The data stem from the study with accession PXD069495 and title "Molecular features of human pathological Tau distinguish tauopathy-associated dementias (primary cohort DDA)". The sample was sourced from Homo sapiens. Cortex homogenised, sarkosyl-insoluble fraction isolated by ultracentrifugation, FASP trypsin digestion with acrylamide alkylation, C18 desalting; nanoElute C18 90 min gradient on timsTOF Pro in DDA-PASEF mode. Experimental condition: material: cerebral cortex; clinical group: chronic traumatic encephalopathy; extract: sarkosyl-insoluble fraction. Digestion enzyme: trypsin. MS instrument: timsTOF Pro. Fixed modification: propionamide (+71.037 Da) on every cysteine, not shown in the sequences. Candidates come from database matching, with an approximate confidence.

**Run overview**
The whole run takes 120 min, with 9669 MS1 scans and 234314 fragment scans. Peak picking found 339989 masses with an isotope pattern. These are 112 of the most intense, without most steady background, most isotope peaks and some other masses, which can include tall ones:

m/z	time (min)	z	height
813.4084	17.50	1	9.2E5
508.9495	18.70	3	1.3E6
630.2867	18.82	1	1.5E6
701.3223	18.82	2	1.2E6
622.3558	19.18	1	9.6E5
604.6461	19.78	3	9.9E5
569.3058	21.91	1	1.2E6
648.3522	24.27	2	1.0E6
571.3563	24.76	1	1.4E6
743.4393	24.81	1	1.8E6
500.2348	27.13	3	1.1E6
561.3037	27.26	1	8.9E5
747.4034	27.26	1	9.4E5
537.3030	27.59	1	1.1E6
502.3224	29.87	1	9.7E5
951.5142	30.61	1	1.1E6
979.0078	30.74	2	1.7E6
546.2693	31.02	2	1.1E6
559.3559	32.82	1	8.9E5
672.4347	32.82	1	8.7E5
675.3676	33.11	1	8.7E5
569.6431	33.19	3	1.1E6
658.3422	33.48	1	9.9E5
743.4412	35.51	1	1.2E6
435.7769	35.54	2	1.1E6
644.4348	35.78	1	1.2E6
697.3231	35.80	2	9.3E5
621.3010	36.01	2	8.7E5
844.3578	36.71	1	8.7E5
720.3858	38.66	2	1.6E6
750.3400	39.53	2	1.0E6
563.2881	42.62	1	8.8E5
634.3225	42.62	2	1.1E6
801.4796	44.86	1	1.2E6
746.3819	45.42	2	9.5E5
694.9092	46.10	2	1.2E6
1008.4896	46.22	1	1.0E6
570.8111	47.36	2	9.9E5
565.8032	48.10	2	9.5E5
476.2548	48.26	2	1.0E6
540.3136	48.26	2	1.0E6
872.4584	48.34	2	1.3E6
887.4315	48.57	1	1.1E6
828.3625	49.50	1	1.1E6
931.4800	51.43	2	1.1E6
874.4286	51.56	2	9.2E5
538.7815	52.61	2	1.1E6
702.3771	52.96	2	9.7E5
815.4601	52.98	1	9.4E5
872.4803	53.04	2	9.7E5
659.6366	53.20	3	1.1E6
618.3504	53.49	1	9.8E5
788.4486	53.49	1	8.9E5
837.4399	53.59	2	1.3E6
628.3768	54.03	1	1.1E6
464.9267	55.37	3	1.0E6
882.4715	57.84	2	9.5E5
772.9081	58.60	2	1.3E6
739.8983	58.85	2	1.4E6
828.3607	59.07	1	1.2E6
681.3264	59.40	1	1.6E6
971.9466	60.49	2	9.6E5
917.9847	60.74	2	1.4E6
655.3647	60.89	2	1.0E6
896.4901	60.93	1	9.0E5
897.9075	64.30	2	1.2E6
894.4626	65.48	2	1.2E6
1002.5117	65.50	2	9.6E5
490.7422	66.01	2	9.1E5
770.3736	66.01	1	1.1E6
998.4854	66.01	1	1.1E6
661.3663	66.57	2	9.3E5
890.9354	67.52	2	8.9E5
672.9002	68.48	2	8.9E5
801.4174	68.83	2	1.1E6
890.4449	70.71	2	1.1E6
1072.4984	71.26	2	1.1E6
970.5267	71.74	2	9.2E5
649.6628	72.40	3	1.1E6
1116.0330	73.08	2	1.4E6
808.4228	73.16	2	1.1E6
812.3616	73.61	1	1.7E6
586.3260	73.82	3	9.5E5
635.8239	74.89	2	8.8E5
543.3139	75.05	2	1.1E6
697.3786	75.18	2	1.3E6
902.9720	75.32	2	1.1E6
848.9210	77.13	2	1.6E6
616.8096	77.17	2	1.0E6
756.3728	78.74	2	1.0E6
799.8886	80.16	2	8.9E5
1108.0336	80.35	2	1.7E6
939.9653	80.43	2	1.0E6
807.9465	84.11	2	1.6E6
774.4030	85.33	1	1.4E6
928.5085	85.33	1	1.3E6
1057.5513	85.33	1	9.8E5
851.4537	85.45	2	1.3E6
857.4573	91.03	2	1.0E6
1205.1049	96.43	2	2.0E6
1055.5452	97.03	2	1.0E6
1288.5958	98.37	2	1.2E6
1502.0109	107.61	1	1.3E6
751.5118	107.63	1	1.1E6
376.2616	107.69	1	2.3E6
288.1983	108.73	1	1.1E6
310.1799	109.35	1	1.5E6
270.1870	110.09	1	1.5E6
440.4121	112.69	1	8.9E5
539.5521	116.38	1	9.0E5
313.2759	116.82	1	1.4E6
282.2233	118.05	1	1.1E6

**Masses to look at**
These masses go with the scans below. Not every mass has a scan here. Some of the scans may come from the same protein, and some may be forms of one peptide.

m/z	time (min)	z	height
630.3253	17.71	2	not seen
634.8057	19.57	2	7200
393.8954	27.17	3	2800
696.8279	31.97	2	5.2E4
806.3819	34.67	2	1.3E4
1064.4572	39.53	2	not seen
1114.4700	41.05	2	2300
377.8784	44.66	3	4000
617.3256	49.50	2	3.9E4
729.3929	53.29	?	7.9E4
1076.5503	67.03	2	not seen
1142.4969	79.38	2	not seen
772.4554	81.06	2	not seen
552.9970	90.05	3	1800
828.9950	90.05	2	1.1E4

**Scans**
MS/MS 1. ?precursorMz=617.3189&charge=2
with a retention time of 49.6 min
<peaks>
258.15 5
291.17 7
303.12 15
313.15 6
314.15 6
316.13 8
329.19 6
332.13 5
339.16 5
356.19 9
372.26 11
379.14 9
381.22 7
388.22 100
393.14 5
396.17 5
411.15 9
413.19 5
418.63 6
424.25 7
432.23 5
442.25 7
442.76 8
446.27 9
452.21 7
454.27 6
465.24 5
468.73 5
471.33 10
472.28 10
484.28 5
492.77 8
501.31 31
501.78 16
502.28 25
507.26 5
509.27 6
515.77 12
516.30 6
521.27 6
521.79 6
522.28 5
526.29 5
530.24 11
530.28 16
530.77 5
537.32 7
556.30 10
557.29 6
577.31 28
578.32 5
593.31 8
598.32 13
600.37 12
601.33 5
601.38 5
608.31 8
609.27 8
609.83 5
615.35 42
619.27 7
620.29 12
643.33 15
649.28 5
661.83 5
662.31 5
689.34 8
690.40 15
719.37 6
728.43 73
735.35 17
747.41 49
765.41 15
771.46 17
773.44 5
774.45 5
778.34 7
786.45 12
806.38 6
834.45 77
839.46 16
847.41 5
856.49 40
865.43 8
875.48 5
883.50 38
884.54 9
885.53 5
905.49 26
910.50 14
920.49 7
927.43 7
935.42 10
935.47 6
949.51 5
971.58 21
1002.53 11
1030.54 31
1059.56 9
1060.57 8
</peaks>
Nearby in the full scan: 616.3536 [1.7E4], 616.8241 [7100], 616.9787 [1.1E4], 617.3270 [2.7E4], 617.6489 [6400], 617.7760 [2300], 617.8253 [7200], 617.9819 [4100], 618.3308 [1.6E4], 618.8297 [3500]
Matches:
1. SSGPASGLMTLGR: confident
From: Disks large-associated protein 4 (DLGAP4, Q9Y2H0)
Peak labels: y8 834.45, y7 747.41, y5 577.31, y9 905.49, y11(2+) 530.28, y10(2+) 501.78, y6 690.40, y10 1002.53, y4 446.27, y11 1059.56, p-H2O(2+) 608.31, y10-H2O(2+) 492.77, y11-H2O(2+) 521.27

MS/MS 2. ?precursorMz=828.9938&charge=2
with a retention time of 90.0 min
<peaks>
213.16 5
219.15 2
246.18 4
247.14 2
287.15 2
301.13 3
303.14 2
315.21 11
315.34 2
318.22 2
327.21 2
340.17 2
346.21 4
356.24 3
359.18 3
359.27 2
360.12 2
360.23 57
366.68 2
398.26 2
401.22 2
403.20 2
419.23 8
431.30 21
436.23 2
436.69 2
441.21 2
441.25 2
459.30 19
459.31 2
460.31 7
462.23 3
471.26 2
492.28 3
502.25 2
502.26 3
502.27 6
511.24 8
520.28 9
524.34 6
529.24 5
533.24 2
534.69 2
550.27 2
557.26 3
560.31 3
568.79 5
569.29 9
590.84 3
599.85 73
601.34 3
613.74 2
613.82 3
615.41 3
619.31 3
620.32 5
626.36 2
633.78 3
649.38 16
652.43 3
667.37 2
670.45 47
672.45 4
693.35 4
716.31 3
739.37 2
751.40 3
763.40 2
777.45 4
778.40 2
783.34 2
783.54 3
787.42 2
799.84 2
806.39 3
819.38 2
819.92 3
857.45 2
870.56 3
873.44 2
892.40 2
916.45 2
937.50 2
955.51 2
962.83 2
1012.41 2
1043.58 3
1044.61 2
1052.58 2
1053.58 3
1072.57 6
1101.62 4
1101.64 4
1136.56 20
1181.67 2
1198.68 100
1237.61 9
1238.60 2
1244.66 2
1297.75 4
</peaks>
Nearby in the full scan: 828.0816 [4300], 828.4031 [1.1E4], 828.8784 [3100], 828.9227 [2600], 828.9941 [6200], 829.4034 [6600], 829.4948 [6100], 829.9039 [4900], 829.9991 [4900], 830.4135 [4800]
Matches:
1. IVFVPGCSIPLTIVK: confident
From: Arginine--tRNA ligase, cytoplasmic (RARS1, P54136)
Peak labels: y11 1198.68, y11(2+) 599.85, b3 360.23, y6 670.45, a4 431.30, b4 459.30, y12(2+) 649.38, y4 460.31, internal-PLTIV 524.34, internal-PGCSI 529.24, b2 213.16, internal-VFV 346.21, y10 1101.62, y2 246.18, y12 1297.75, y7 783.54, y11-H2O(2+) 590.84, y8 870.56, y11-NH3 1181.67, y3 359.27, internal-VF 247.14, y9 1044.61, b7 787.42, internal-FVPG 401.22
Further peaks fit a co-eluting peptide: TGLFTPDM(+15.99)AFEAIVK (2+, m/z 828.42): b5 520.28, y7 777.45, y10 1136.56, y11 1237.61

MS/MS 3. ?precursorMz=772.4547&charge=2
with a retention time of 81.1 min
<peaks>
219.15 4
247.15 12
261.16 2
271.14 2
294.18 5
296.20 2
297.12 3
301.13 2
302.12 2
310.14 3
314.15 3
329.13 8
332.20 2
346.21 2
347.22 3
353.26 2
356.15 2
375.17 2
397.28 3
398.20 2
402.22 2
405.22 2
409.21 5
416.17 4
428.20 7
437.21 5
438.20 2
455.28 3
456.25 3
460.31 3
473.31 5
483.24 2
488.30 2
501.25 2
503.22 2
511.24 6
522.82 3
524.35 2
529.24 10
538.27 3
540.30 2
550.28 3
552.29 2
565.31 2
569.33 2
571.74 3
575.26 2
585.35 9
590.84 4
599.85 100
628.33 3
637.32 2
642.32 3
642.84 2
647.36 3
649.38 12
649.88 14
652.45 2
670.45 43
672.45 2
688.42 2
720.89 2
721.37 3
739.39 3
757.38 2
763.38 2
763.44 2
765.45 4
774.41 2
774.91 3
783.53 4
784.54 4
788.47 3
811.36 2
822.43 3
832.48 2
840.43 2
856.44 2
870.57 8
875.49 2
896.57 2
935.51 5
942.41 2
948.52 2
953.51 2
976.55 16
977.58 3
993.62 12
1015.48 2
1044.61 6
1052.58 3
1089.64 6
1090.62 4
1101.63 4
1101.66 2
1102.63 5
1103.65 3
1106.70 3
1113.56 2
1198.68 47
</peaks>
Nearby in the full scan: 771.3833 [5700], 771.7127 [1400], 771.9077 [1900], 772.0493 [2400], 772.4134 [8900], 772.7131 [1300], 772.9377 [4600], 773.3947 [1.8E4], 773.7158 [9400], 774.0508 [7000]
Relative to scan 2, this peptide measures about 113.08 Da lighter. Shared peaks include that scan's y6, y7, y8, y9, y10, y11, y11(2+) and y12(2+). Moved by the same mass: that scan's b3 to 247.15 (b2 here), b4 to 346.21 (b3 here).
Matches:
1. VFVPGCSIPLTIVK: confident
From: Arginine--tRNA ligase, cytoplasmic (RARS1, P54136)
Peak labels: y11(2+) 599.85, y11 1198.68, y6 670.45, y12(2+) iso1 649.88, b2 247.15, y12(2+) 649.38, internal-PGCSI 529.24, internal-PGC 329.13, y8 870.57, y9 1044.61, y10 iso1 1102.63, y10 1101.63, y7 iso1 784.54, y7 783.53, y11-H2O(2+) 590.84, a2 219.15, y4 460.31, y9(2+) 522.82, b3 346.21, b8-H2O 856.44, internal-PLTIV 524.35, internal-CSI 375.17, p-H2O(2+) 763.44

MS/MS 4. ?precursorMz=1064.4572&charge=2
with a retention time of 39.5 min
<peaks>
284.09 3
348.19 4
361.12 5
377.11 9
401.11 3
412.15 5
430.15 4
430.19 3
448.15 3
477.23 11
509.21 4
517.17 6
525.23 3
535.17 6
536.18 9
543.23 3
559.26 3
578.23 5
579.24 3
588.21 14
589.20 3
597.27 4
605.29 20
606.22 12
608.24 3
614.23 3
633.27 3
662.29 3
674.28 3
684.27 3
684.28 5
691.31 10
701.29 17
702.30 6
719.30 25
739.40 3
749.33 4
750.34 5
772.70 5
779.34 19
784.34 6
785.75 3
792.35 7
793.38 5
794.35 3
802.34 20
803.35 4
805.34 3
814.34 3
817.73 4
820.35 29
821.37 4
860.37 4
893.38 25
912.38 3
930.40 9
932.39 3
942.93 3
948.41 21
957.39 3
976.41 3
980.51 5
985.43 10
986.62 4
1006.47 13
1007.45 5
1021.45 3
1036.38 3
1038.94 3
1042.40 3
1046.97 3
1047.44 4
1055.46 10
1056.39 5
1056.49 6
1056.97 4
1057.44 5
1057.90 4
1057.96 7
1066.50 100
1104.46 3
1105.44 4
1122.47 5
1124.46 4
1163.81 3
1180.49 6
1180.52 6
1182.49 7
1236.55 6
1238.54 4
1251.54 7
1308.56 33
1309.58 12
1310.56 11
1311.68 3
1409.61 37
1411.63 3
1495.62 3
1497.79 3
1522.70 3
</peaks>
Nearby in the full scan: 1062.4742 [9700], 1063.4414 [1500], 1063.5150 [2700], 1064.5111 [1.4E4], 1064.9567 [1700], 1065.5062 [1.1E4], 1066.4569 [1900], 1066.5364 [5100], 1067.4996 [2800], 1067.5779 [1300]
Matches:
1. SASCDALTGACLNCQENSK: confident
From: Multiple epidermal growth factor-like domains protein 9 (MEGF9, Q9H1U4)
Peak labels: y12 1409.61, y11 1308.56, b8 820.35, b7 719.30, y7 893.38, b10 948.41, y5 605.29, b8-H2O 802.34, y6 779.34, b7-H2O 701.29, b6-H2O 588.21, y8 1006.47, b6 606.22, y4 477.23, p-H2O(2+) 1055.46, a7 691.31, y17(2+) 985.43, internal-SCD 377.11, b10-H2O 930.40, y10 1251.54, b5-H2O 517.17, y9 1180.52, b5 535.17, internal-CDA 361.12, b11 1122.47, a6 578.23, y3 348.19, b11-H2O 1104.46, y13 1522.70, internal-ASCD 448.15, y17-H2O(2+) 976.41

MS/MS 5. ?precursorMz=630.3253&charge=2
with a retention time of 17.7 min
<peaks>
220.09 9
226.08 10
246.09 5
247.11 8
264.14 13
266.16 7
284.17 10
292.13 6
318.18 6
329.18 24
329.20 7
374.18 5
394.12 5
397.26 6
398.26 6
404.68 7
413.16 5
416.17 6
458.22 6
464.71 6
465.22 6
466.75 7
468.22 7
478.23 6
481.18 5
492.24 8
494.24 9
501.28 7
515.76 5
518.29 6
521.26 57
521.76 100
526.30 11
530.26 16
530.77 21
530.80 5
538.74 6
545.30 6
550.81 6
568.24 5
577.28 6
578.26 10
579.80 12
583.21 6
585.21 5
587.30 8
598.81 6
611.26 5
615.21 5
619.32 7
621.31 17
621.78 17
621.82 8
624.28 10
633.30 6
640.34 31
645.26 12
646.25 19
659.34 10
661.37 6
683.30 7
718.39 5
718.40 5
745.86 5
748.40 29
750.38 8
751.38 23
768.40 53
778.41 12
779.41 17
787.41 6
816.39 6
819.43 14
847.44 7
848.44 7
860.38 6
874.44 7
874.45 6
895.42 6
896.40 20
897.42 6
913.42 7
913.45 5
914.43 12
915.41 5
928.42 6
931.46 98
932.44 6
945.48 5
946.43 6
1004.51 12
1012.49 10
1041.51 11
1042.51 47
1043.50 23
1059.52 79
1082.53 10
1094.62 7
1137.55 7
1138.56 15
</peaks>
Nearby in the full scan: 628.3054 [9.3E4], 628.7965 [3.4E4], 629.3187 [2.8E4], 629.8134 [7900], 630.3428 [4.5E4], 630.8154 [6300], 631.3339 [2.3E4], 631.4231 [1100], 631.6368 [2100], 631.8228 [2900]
Matches:
1. TVQYQNELHK: confident
From: Ras-related protein Rab-22A (RAB22A, Q9UL26)
Peak labels: y8-NH3(2+) 521.76, y7 931.46, y8 1059.52, y8-H2O(2+) 521.26, y6 768.40, y8-NH3 1042.51, y5 640.34, b3 329.18, y6-NH3 751.38, p-H2O(2+) 621.31, y8(2+) 530.26, internal-QY-CO 264.14, y9(2+) 579.80, y7-NH3 914.43, y8-H2O 1041.51, y4 526.30, y2 284.17, internal-NELH 494.24, b4 492.24, y6-H2O 750.38, y3 397.26, internal-QY 292.13, y7-H2O 913.45

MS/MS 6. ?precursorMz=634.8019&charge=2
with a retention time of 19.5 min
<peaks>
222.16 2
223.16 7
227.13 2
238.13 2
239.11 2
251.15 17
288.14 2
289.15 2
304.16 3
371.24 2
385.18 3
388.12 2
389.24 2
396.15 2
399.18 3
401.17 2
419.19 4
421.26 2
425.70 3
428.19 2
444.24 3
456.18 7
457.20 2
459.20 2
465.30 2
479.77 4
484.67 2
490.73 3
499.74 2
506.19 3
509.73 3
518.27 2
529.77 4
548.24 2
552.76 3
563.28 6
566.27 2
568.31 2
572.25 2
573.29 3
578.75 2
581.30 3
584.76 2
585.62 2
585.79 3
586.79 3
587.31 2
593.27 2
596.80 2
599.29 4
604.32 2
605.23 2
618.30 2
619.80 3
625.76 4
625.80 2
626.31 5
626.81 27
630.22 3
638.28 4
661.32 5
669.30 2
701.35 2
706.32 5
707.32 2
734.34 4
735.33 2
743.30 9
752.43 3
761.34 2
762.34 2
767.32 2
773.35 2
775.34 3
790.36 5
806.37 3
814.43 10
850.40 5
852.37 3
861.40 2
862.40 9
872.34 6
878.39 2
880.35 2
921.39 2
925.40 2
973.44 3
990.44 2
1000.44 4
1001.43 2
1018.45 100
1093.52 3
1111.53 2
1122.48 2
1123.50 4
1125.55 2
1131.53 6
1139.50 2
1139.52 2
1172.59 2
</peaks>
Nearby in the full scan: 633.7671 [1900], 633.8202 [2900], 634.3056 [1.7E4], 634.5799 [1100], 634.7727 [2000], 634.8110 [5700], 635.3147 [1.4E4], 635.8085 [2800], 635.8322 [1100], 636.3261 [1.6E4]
Matches:
1. HLPDNECIEK: confident
From: Arginine--tRNA ligase, cytoplasmic (RARS1, P54136)
Peak labels: y8 1018.45, b2 251.15, internal-PDNECI 743.30, a2 223.16, internal-PDNE 456.18, y4 563.28, y9 1131.53, b6 706.32, y8-H2O 1000.44, internal-PDNEC 630.22, y8(2+) 509.73, y6 806.37, a7 852.37, y9(2+) 566.27, b7 880.35, y8-NH3 1001.43, b9 1122.48, y3 389.24, p-H2O(2+) 625.80, y7 921.39

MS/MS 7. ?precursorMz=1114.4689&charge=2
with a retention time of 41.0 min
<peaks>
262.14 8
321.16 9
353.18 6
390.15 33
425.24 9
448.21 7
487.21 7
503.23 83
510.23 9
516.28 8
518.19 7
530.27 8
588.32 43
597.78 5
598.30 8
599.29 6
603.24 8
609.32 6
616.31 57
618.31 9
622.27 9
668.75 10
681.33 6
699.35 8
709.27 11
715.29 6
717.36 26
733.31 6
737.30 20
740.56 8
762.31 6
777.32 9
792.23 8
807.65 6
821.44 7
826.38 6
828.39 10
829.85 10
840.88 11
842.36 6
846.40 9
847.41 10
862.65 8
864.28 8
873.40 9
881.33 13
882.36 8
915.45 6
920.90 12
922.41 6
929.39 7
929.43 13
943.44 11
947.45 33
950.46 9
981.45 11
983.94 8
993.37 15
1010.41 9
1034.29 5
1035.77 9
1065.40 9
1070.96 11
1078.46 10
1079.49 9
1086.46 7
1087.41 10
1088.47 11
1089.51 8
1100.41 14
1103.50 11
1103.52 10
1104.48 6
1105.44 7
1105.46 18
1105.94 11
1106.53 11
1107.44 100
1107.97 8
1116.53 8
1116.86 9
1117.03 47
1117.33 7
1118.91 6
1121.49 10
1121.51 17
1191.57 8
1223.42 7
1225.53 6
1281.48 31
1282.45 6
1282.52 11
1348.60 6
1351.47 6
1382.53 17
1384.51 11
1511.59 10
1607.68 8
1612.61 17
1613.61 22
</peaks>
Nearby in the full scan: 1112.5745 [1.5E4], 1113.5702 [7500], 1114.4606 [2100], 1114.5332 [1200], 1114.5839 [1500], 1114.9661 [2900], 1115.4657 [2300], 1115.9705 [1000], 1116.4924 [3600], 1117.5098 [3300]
Matches:
1. SCQLITETCPEGSDCGESR: confident
From: Astrotactin-1 (ASTN1, O14525)
Peak labels: y10 1107.44, b4 503.23, b5 616.31, a5 588.32, b3 390.15, b8 947.45, y11 1281.48, b6 717.36, y14 iso1 1613.61, y6 737.30, p-H2O(2+) 1105.46, y14 1612.61, y12 1382.53, y9-NH3 993.37, b8-H2O 929.43, y8 881.33, p-NH3(2+) 1105.94, y18(2+) 1070.96, b9-H2O 1103.50, b7-H2O 828.39, b9 1121.49, y13 1511.59, b7 iso1 847.41, b7 846.40, y5 622.27, b6-H2O 699.35, y17(2+) 983.94, b5-H2O 598.30, y4 448.21, b9-NH3 1104.48, b5-NH3 599.29

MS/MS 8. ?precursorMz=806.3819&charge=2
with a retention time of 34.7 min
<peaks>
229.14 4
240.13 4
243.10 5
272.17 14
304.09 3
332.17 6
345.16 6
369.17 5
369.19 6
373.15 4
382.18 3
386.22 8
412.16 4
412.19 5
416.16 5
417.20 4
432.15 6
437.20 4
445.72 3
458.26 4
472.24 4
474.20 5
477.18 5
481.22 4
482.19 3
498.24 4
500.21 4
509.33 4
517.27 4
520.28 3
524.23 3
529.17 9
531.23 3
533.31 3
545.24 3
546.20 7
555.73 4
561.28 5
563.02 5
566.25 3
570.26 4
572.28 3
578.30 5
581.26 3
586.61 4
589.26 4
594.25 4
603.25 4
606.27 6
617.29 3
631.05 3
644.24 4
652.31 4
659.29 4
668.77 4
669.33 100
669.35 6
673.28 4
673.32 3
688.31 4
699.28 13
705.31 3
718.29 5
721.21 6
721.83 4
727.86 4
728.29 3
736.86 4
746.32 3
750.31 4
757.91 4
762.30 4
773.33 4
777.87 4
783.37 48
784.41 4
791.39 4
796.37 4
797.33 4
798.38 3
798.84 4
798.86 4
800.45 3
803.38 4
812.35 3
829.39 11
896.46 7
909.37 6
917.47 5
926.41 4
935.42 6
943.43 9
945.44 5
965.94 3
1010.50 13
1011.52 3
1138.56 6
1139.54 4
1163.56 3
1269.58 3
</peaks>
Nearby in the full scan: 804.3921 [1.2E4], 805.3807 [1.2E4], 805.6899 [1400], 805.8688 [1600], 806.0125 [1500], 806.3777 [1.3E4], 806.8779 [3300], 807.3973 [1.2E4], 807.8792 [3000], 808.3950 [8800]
Matches:
1. GLCEQNLNPDANPR: confident
From: Disks large-associated protein 4 (DLGAP4, Q9Y2H0)
Peak labels: y6 669.33, y7 783.37, y2 272.17, b6-NH3 699.28, y9 1010.50, b7 829.39, b8 943.43, y3 386.22, internal-CEQN 546.20, y8 896.46, internal-CEQ 432.15, y10 1138.56, y3-NH3 369.19, b3 345.16, b4 474.20, y10-NH3(2+) 561.28, y6-NH3 652.31, y13(2+) 777.87, b8-NH3 926.41, internal-LCEQ 545.24, b7-NH3 812.35, y5 572.28, internal-CE 304.09

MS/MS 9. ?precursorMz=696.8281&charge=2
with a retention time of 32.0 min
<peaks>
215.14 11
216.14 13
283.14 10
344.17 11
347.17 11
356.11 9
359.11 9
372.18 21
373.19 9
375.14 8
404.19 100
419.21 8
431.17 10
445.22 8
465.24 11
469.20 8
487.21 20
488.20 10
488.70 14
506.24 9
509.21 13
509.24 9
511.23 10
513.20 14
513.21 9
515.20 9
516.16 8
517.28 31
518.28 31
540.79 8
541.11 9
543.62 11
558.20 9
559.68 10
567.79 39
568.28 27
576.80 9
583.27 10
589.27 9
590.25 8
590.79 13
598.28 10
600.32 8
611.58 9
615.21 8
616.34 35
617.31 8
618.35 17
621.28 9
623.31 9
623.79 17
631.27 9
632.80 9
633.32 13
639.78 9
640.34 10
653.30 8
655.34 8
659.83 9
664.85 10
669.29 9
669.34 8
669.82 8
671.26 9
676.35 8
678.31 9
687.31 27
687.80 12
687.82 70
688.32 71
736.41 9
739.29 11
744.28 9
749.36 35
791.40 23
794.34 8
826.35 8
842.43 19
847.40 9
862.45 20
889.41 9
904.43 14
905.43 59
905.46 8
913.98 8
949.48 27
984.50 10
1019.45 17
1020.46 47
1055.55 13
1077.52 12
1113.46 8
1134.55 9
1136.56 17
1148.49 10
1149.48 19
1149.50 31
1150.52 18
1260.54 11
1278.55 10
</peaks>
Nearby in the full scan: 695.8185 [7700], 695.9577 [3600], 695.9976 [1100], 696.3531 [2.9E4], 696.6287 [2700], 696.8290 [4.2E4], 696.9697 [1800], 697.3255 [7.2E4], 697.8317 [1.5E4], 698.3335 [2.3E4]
Matches: none found
Seems to contain ions of: LEEDGGCVIGGDR (2+, m/z 695.82): y3 347.17, b3 372.18, y4 404.19, b4 487.21, y6 616.34, y9 904.43, y10 1019.45

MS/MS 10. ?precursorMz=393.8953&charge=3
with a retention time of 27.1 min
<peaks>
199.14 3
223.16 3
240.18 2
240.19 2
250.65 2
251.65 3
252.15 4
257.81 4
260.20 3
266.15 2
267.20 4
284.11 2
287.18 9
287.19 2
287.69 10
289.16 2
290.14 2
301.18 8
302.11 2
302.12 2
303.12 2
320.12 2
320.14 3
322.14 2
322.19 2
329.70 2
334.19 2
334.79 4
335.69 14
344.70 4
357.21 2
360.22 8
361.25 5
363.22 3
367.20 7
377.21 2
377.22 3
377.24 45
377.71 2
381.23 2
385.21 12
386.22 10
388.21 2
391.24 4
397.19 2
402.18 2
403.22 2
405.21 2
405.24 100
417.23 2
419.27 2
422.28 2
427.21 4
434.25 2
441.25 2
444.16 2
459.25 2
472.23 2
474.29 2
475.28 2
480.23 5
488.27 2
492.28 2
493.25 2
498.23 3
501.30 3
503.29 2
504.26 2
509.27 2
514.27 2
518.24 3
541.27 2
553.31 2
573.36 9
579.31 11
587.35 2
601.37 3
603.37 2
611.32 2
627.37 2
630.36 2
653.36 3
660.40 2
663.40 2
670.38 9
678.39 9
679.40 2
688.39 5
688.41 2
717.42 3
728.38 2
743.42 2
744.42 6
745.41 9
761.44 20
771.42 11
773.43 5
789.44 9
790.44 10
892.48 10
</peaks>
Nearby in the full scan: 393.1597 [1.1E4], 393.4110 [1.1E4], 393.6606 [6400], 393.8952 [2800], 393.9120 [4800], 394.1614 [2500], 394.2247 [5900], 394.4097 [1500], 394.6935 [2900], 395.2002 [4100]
Matches:
1. SKIYSVNLQK: possible
From: Bromodomain and WD repeat-containing protein 3 (BRWD3, Q6RI45), if the peptide is right
Peak labels: y6-H2O(2+) 335.69, b5 579.31, y6-H2O 670.38, b6 678.39, y5(2+) 301.18, y6 688.39, y6(2+) 344.70, y5 601.37, b4 492.28, b7-NH3(2+) 388.21, y7-H2O(2+) 417.23

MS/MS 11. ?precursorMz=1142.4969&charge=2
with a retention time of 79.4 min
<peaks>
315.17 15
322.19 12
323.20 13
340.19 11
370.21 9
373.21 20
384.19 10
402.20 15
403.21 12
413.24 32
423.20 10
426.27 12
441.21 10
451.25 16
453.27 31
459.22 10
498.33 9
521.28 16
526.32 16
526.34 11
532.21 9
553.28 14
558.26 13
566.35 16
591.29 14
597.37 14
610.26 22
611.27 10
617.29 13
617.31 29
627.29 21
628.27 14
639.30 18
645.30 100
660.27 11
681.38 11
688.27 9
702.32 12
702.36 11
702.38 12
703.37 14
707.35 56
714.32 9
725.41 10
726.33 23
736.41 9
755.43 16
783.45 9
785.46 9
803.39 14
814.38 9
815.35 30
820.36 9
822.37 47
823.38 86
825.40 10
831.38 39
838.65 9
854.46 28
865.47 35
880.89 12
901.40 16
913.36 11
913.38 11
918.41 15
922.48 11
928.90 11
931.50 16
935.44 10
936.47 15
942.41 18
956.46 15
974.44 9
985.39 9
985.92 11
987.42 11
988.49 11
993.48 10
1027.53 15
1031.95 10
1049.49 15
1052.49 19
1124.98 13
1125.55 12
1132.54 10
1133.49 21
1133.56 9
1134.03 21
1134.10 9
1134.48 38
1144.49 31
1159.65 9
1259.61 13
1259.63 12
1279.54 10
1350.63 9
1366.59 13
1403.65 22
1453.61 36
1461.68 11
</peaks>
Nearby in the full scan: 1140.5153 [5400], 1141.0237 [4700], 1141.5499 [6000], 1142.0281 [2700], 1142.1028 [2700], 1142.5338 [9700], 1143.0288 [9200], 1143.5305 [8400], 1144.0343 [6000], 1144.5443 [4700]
Matches:
1. SNISGWWSSDDNLDGEAGAFR: confident
From: Disks large-associated protein 4 (DLGAP4, Q9Y2H0)
Peak labels: b6 645.30, y7 707.35, y8 822.37, b7 831.38, y14 1453.61, p-H2O(2+) 1133.49, b6-H2O 627.29, b8-NH3 901.40, y5 521.28, b3 315.17, b8 918.41, b4 402.20, y10 1049.49, b6-NH3 628.27, y13 1366.59, y2 322.19, y16(2+) 913.38, b9-H2O 987.42, b4-H2O 384.19, y12 1279.54, b5-H2O 441.21, y9 935.44, b5 459.22, y15(2+) 820.36

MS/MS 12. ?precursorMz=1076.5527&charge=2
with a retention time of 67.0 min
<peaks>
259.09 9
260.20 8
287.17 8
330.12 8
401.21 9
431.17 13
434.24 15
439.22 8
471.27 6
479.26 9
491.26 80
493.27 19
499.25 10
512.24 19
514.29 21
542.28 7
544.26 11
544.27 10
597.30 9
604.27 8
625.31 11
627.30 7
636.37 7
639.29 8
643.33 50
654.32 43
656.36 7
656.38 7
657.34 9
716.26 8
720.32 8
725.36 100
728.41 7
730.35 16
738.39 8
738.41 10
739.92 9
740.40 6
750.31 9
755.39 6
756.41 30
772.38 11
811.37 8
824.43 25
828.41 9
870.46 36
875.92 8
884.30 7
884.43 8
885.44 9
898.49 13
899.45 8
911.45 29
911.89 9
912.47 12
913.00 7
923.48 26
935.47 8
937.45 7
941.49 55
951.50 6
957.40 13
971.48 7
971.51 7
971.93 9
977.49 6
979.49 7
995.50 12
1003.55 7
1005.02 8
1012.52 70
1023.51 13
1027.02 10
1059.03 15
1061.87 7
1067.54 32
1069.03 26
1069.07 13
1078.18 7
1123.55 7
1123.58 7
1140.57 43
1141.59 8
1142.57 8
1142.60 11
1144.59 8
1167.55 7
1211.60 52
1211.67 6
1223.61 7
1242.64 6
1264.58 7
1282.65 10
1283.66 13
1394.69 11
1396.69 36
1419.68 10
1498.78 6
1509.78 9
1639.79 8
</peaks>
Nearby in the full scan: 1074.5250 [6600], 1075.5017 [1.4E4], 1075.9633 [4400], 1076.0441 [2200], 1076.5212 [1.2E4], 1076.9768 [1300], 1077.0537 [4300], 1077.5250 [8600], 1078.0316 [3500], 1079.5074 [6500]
Matches:
1. VLTAEELNAAQTSVAYGCIK: confident
From: Arginine--tRNA ligase, cytoplasmic (RARS1, P54136)
Peak labels: y6 725.36, y4 491.26, b10 1012.52, b9 941.49, y11 1211.60, b6 643.33, y5 654.32, y13 1396.69, b8 870.46, p-H2O(2+) 1067.54, b7 756.41, b9-H2O 923.48, y7 824.43, b5 514.29, y3 434.24, y12 iso1 1283.66, b10-NH3 995.50, y19(2+) 1027.02, b7-H2O 738.41, y12 1282.65, y14 1509.78, internal-EE 259.09, y11-H2O(2+) 597.30, y16(2+) 884.43, y2 260.20, y16-NH3(2+) 875.92, y10-NH3 1123.55, y14(2+) 755.39, b15 1498.78

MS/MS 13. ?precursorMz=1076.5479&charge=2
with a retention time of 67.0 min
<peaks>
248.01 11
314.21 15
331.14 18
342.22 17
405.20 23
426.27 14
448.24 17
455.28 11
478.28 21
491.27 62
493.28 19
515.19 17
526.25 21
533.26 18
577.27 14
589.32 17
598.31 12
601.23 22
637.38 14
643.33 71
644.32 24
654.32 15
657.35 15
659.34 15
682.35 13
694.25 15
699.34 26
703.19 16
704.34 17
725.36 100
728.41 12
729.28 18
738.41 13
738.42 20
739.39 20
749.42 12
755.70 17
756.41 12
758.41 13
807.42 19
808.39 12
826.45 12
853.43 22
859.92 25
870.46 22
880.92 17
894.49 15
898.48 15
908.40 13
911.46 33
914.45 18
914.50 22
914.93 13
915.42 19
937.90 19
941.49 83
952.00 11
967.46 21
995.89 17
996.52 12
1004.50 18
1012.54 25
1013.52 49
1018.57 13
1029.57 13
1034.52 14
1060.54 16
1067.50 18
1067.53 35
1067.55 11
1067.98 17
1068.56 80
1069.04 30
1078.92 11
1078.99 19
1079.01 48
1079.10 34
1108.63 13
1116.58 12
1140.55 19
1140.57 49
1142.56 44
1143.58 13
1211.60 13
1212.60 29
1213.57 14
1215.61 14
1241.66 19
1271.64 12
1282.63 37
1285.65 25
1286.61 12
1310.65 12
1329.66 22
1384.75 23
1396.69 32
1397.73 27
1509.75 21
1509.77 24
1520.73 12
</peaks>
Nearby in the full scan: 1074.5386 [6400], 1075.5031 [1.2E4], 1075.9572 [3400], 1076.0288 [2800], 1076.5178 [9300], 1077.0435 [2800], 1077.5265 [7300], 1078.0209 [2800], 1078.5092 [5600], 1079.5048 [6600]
The same precursor as scan 12 and at about the same time. Recurring here: scan 12's b10, y4, y5, y6, y11, y12, y13 and y14.
Matches:
1. VLTAEELNAAQTSVAYGCIK: confident
From: Arginine--tRNA ligase, cytoplasmic (RARS1, P54136)
Peak labels: y6 725.36, b9 941.49, b6 643.33, y4 491.27, b11 1140.57, y12 1282.63, y8 911.46, y13 1396.69, b10 1012.54, y14 1509.77, b8-NH3 853.43, b8 870.46, b12 1241.66, y7-NH3 807.42, y5 654.32, b3 314.21, b7-H2O 738.41, y11 1211.60, b13-H2O 1310.65, b7 756.41, a7 728.41, p-H2O(2+) 1067.55

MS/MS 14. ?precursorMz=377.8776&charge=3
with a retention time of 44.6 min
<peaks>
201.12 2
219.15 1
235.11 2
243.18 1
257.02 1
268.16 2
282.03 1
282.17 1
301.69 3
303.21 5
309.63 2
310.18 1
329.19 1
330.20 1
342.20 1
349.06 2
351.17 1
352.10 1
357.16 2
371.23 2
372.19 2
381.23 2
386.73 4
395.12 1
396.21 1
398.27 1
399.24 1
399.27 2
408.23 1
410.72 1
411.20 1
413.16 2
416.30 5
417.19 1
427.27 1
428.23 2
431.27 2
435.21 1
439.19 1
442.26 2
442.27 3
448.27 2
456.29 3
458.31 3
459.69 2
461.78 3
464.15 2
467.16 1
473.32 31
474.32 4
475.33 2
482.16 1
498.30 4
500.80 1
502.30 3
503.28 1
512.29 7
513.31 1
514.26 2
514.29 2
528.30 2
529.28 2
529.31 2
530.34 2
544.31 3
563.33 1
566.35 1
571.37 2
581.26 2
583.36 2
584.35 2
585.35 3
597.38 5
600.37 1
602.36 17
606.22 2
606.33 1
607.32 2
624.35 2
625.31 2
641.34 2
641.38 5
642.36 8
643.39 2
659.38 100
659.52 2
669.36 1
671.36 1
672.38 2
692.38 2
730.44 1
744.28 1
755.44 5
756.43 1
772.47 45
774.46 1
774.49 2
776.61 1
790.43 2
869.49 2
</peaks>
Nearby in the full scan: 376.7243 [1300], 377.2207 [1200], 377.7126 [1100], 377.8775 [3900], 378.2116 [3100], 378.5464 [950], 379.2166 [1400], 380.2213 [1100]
Matches:
1. MDLLGEGLKR: confident
From: Arginine--tRNA ligase, cytoplasmic (RARS1, P54136)
Peak labels: y6 659.38, y7 772.47, y4 473.32, y5 602.36, y6-NH3 642.36, y3 416.30, y2 303.21, y6-H2O 641.38, y7-NH3 755.44, y7(2+) 386.73, y4-NH3 456.29, y5(2+) 301.69, y3-NH3 399.27, y5-H2O 584.35, y6(2+) 330.20, internal-DLL 342.20, y9(2+) 500.80

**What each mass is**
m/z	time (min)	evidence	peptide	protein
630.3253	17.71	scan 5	TVQYQNELHK	RAB22A
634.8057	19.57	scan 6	HLPDNECIEK	RARS1
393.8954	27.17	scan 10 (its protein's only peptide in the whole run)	SKIYSVNLQK (only a guess)	BRWD3, if the peptide is right (rests on one peptide)
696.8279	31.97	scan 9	no label	-
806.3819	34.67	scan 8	GLCEQNLNPDANPR	DLGAP4
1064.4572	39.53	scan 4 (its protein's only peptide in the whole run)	SASCDALTGACLNCQENSK	MEGF9 (rests on one peptide)
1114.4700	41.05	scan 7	SCQLITETCPEGSDCGESR	ASTN1
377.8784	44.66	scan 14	MDLLGEGLKR	RARS1
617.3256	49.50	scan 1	SSGPASGLMTLGR	DLGAP4
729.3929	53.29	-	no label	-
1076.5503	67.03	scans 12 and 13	VLTAEELNAAQTSVAYGCIK	RARS1
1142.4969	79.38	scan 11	SNISGWWSSDDNLDGEAGAFR	DLGAP4
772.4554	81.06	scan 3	VFVPGCSIPLTIVK	RARS1
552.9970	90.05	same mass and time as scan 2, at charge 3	IVFVPGCSIPLTIVK	RARS1
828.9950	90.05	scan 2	IVFVPGCSIPLTIVK	RARS1

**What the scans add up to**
- Scans 1, 8 and 11: 3 peptides of Disks large-associated protein 4 (DLGAP4, Q9Y2H0). These scans cover residues 199-232 and 862-875 of its 992 residues.
- Scans 2, 3, 6, 12, 13 and 14: 5 peptides of Arginine--tRNA ligase, cytoplasmic (RARS1, P54136). These scans cover residues 144-153, 363-377, 463-472 and 485-504 of its 660 residues.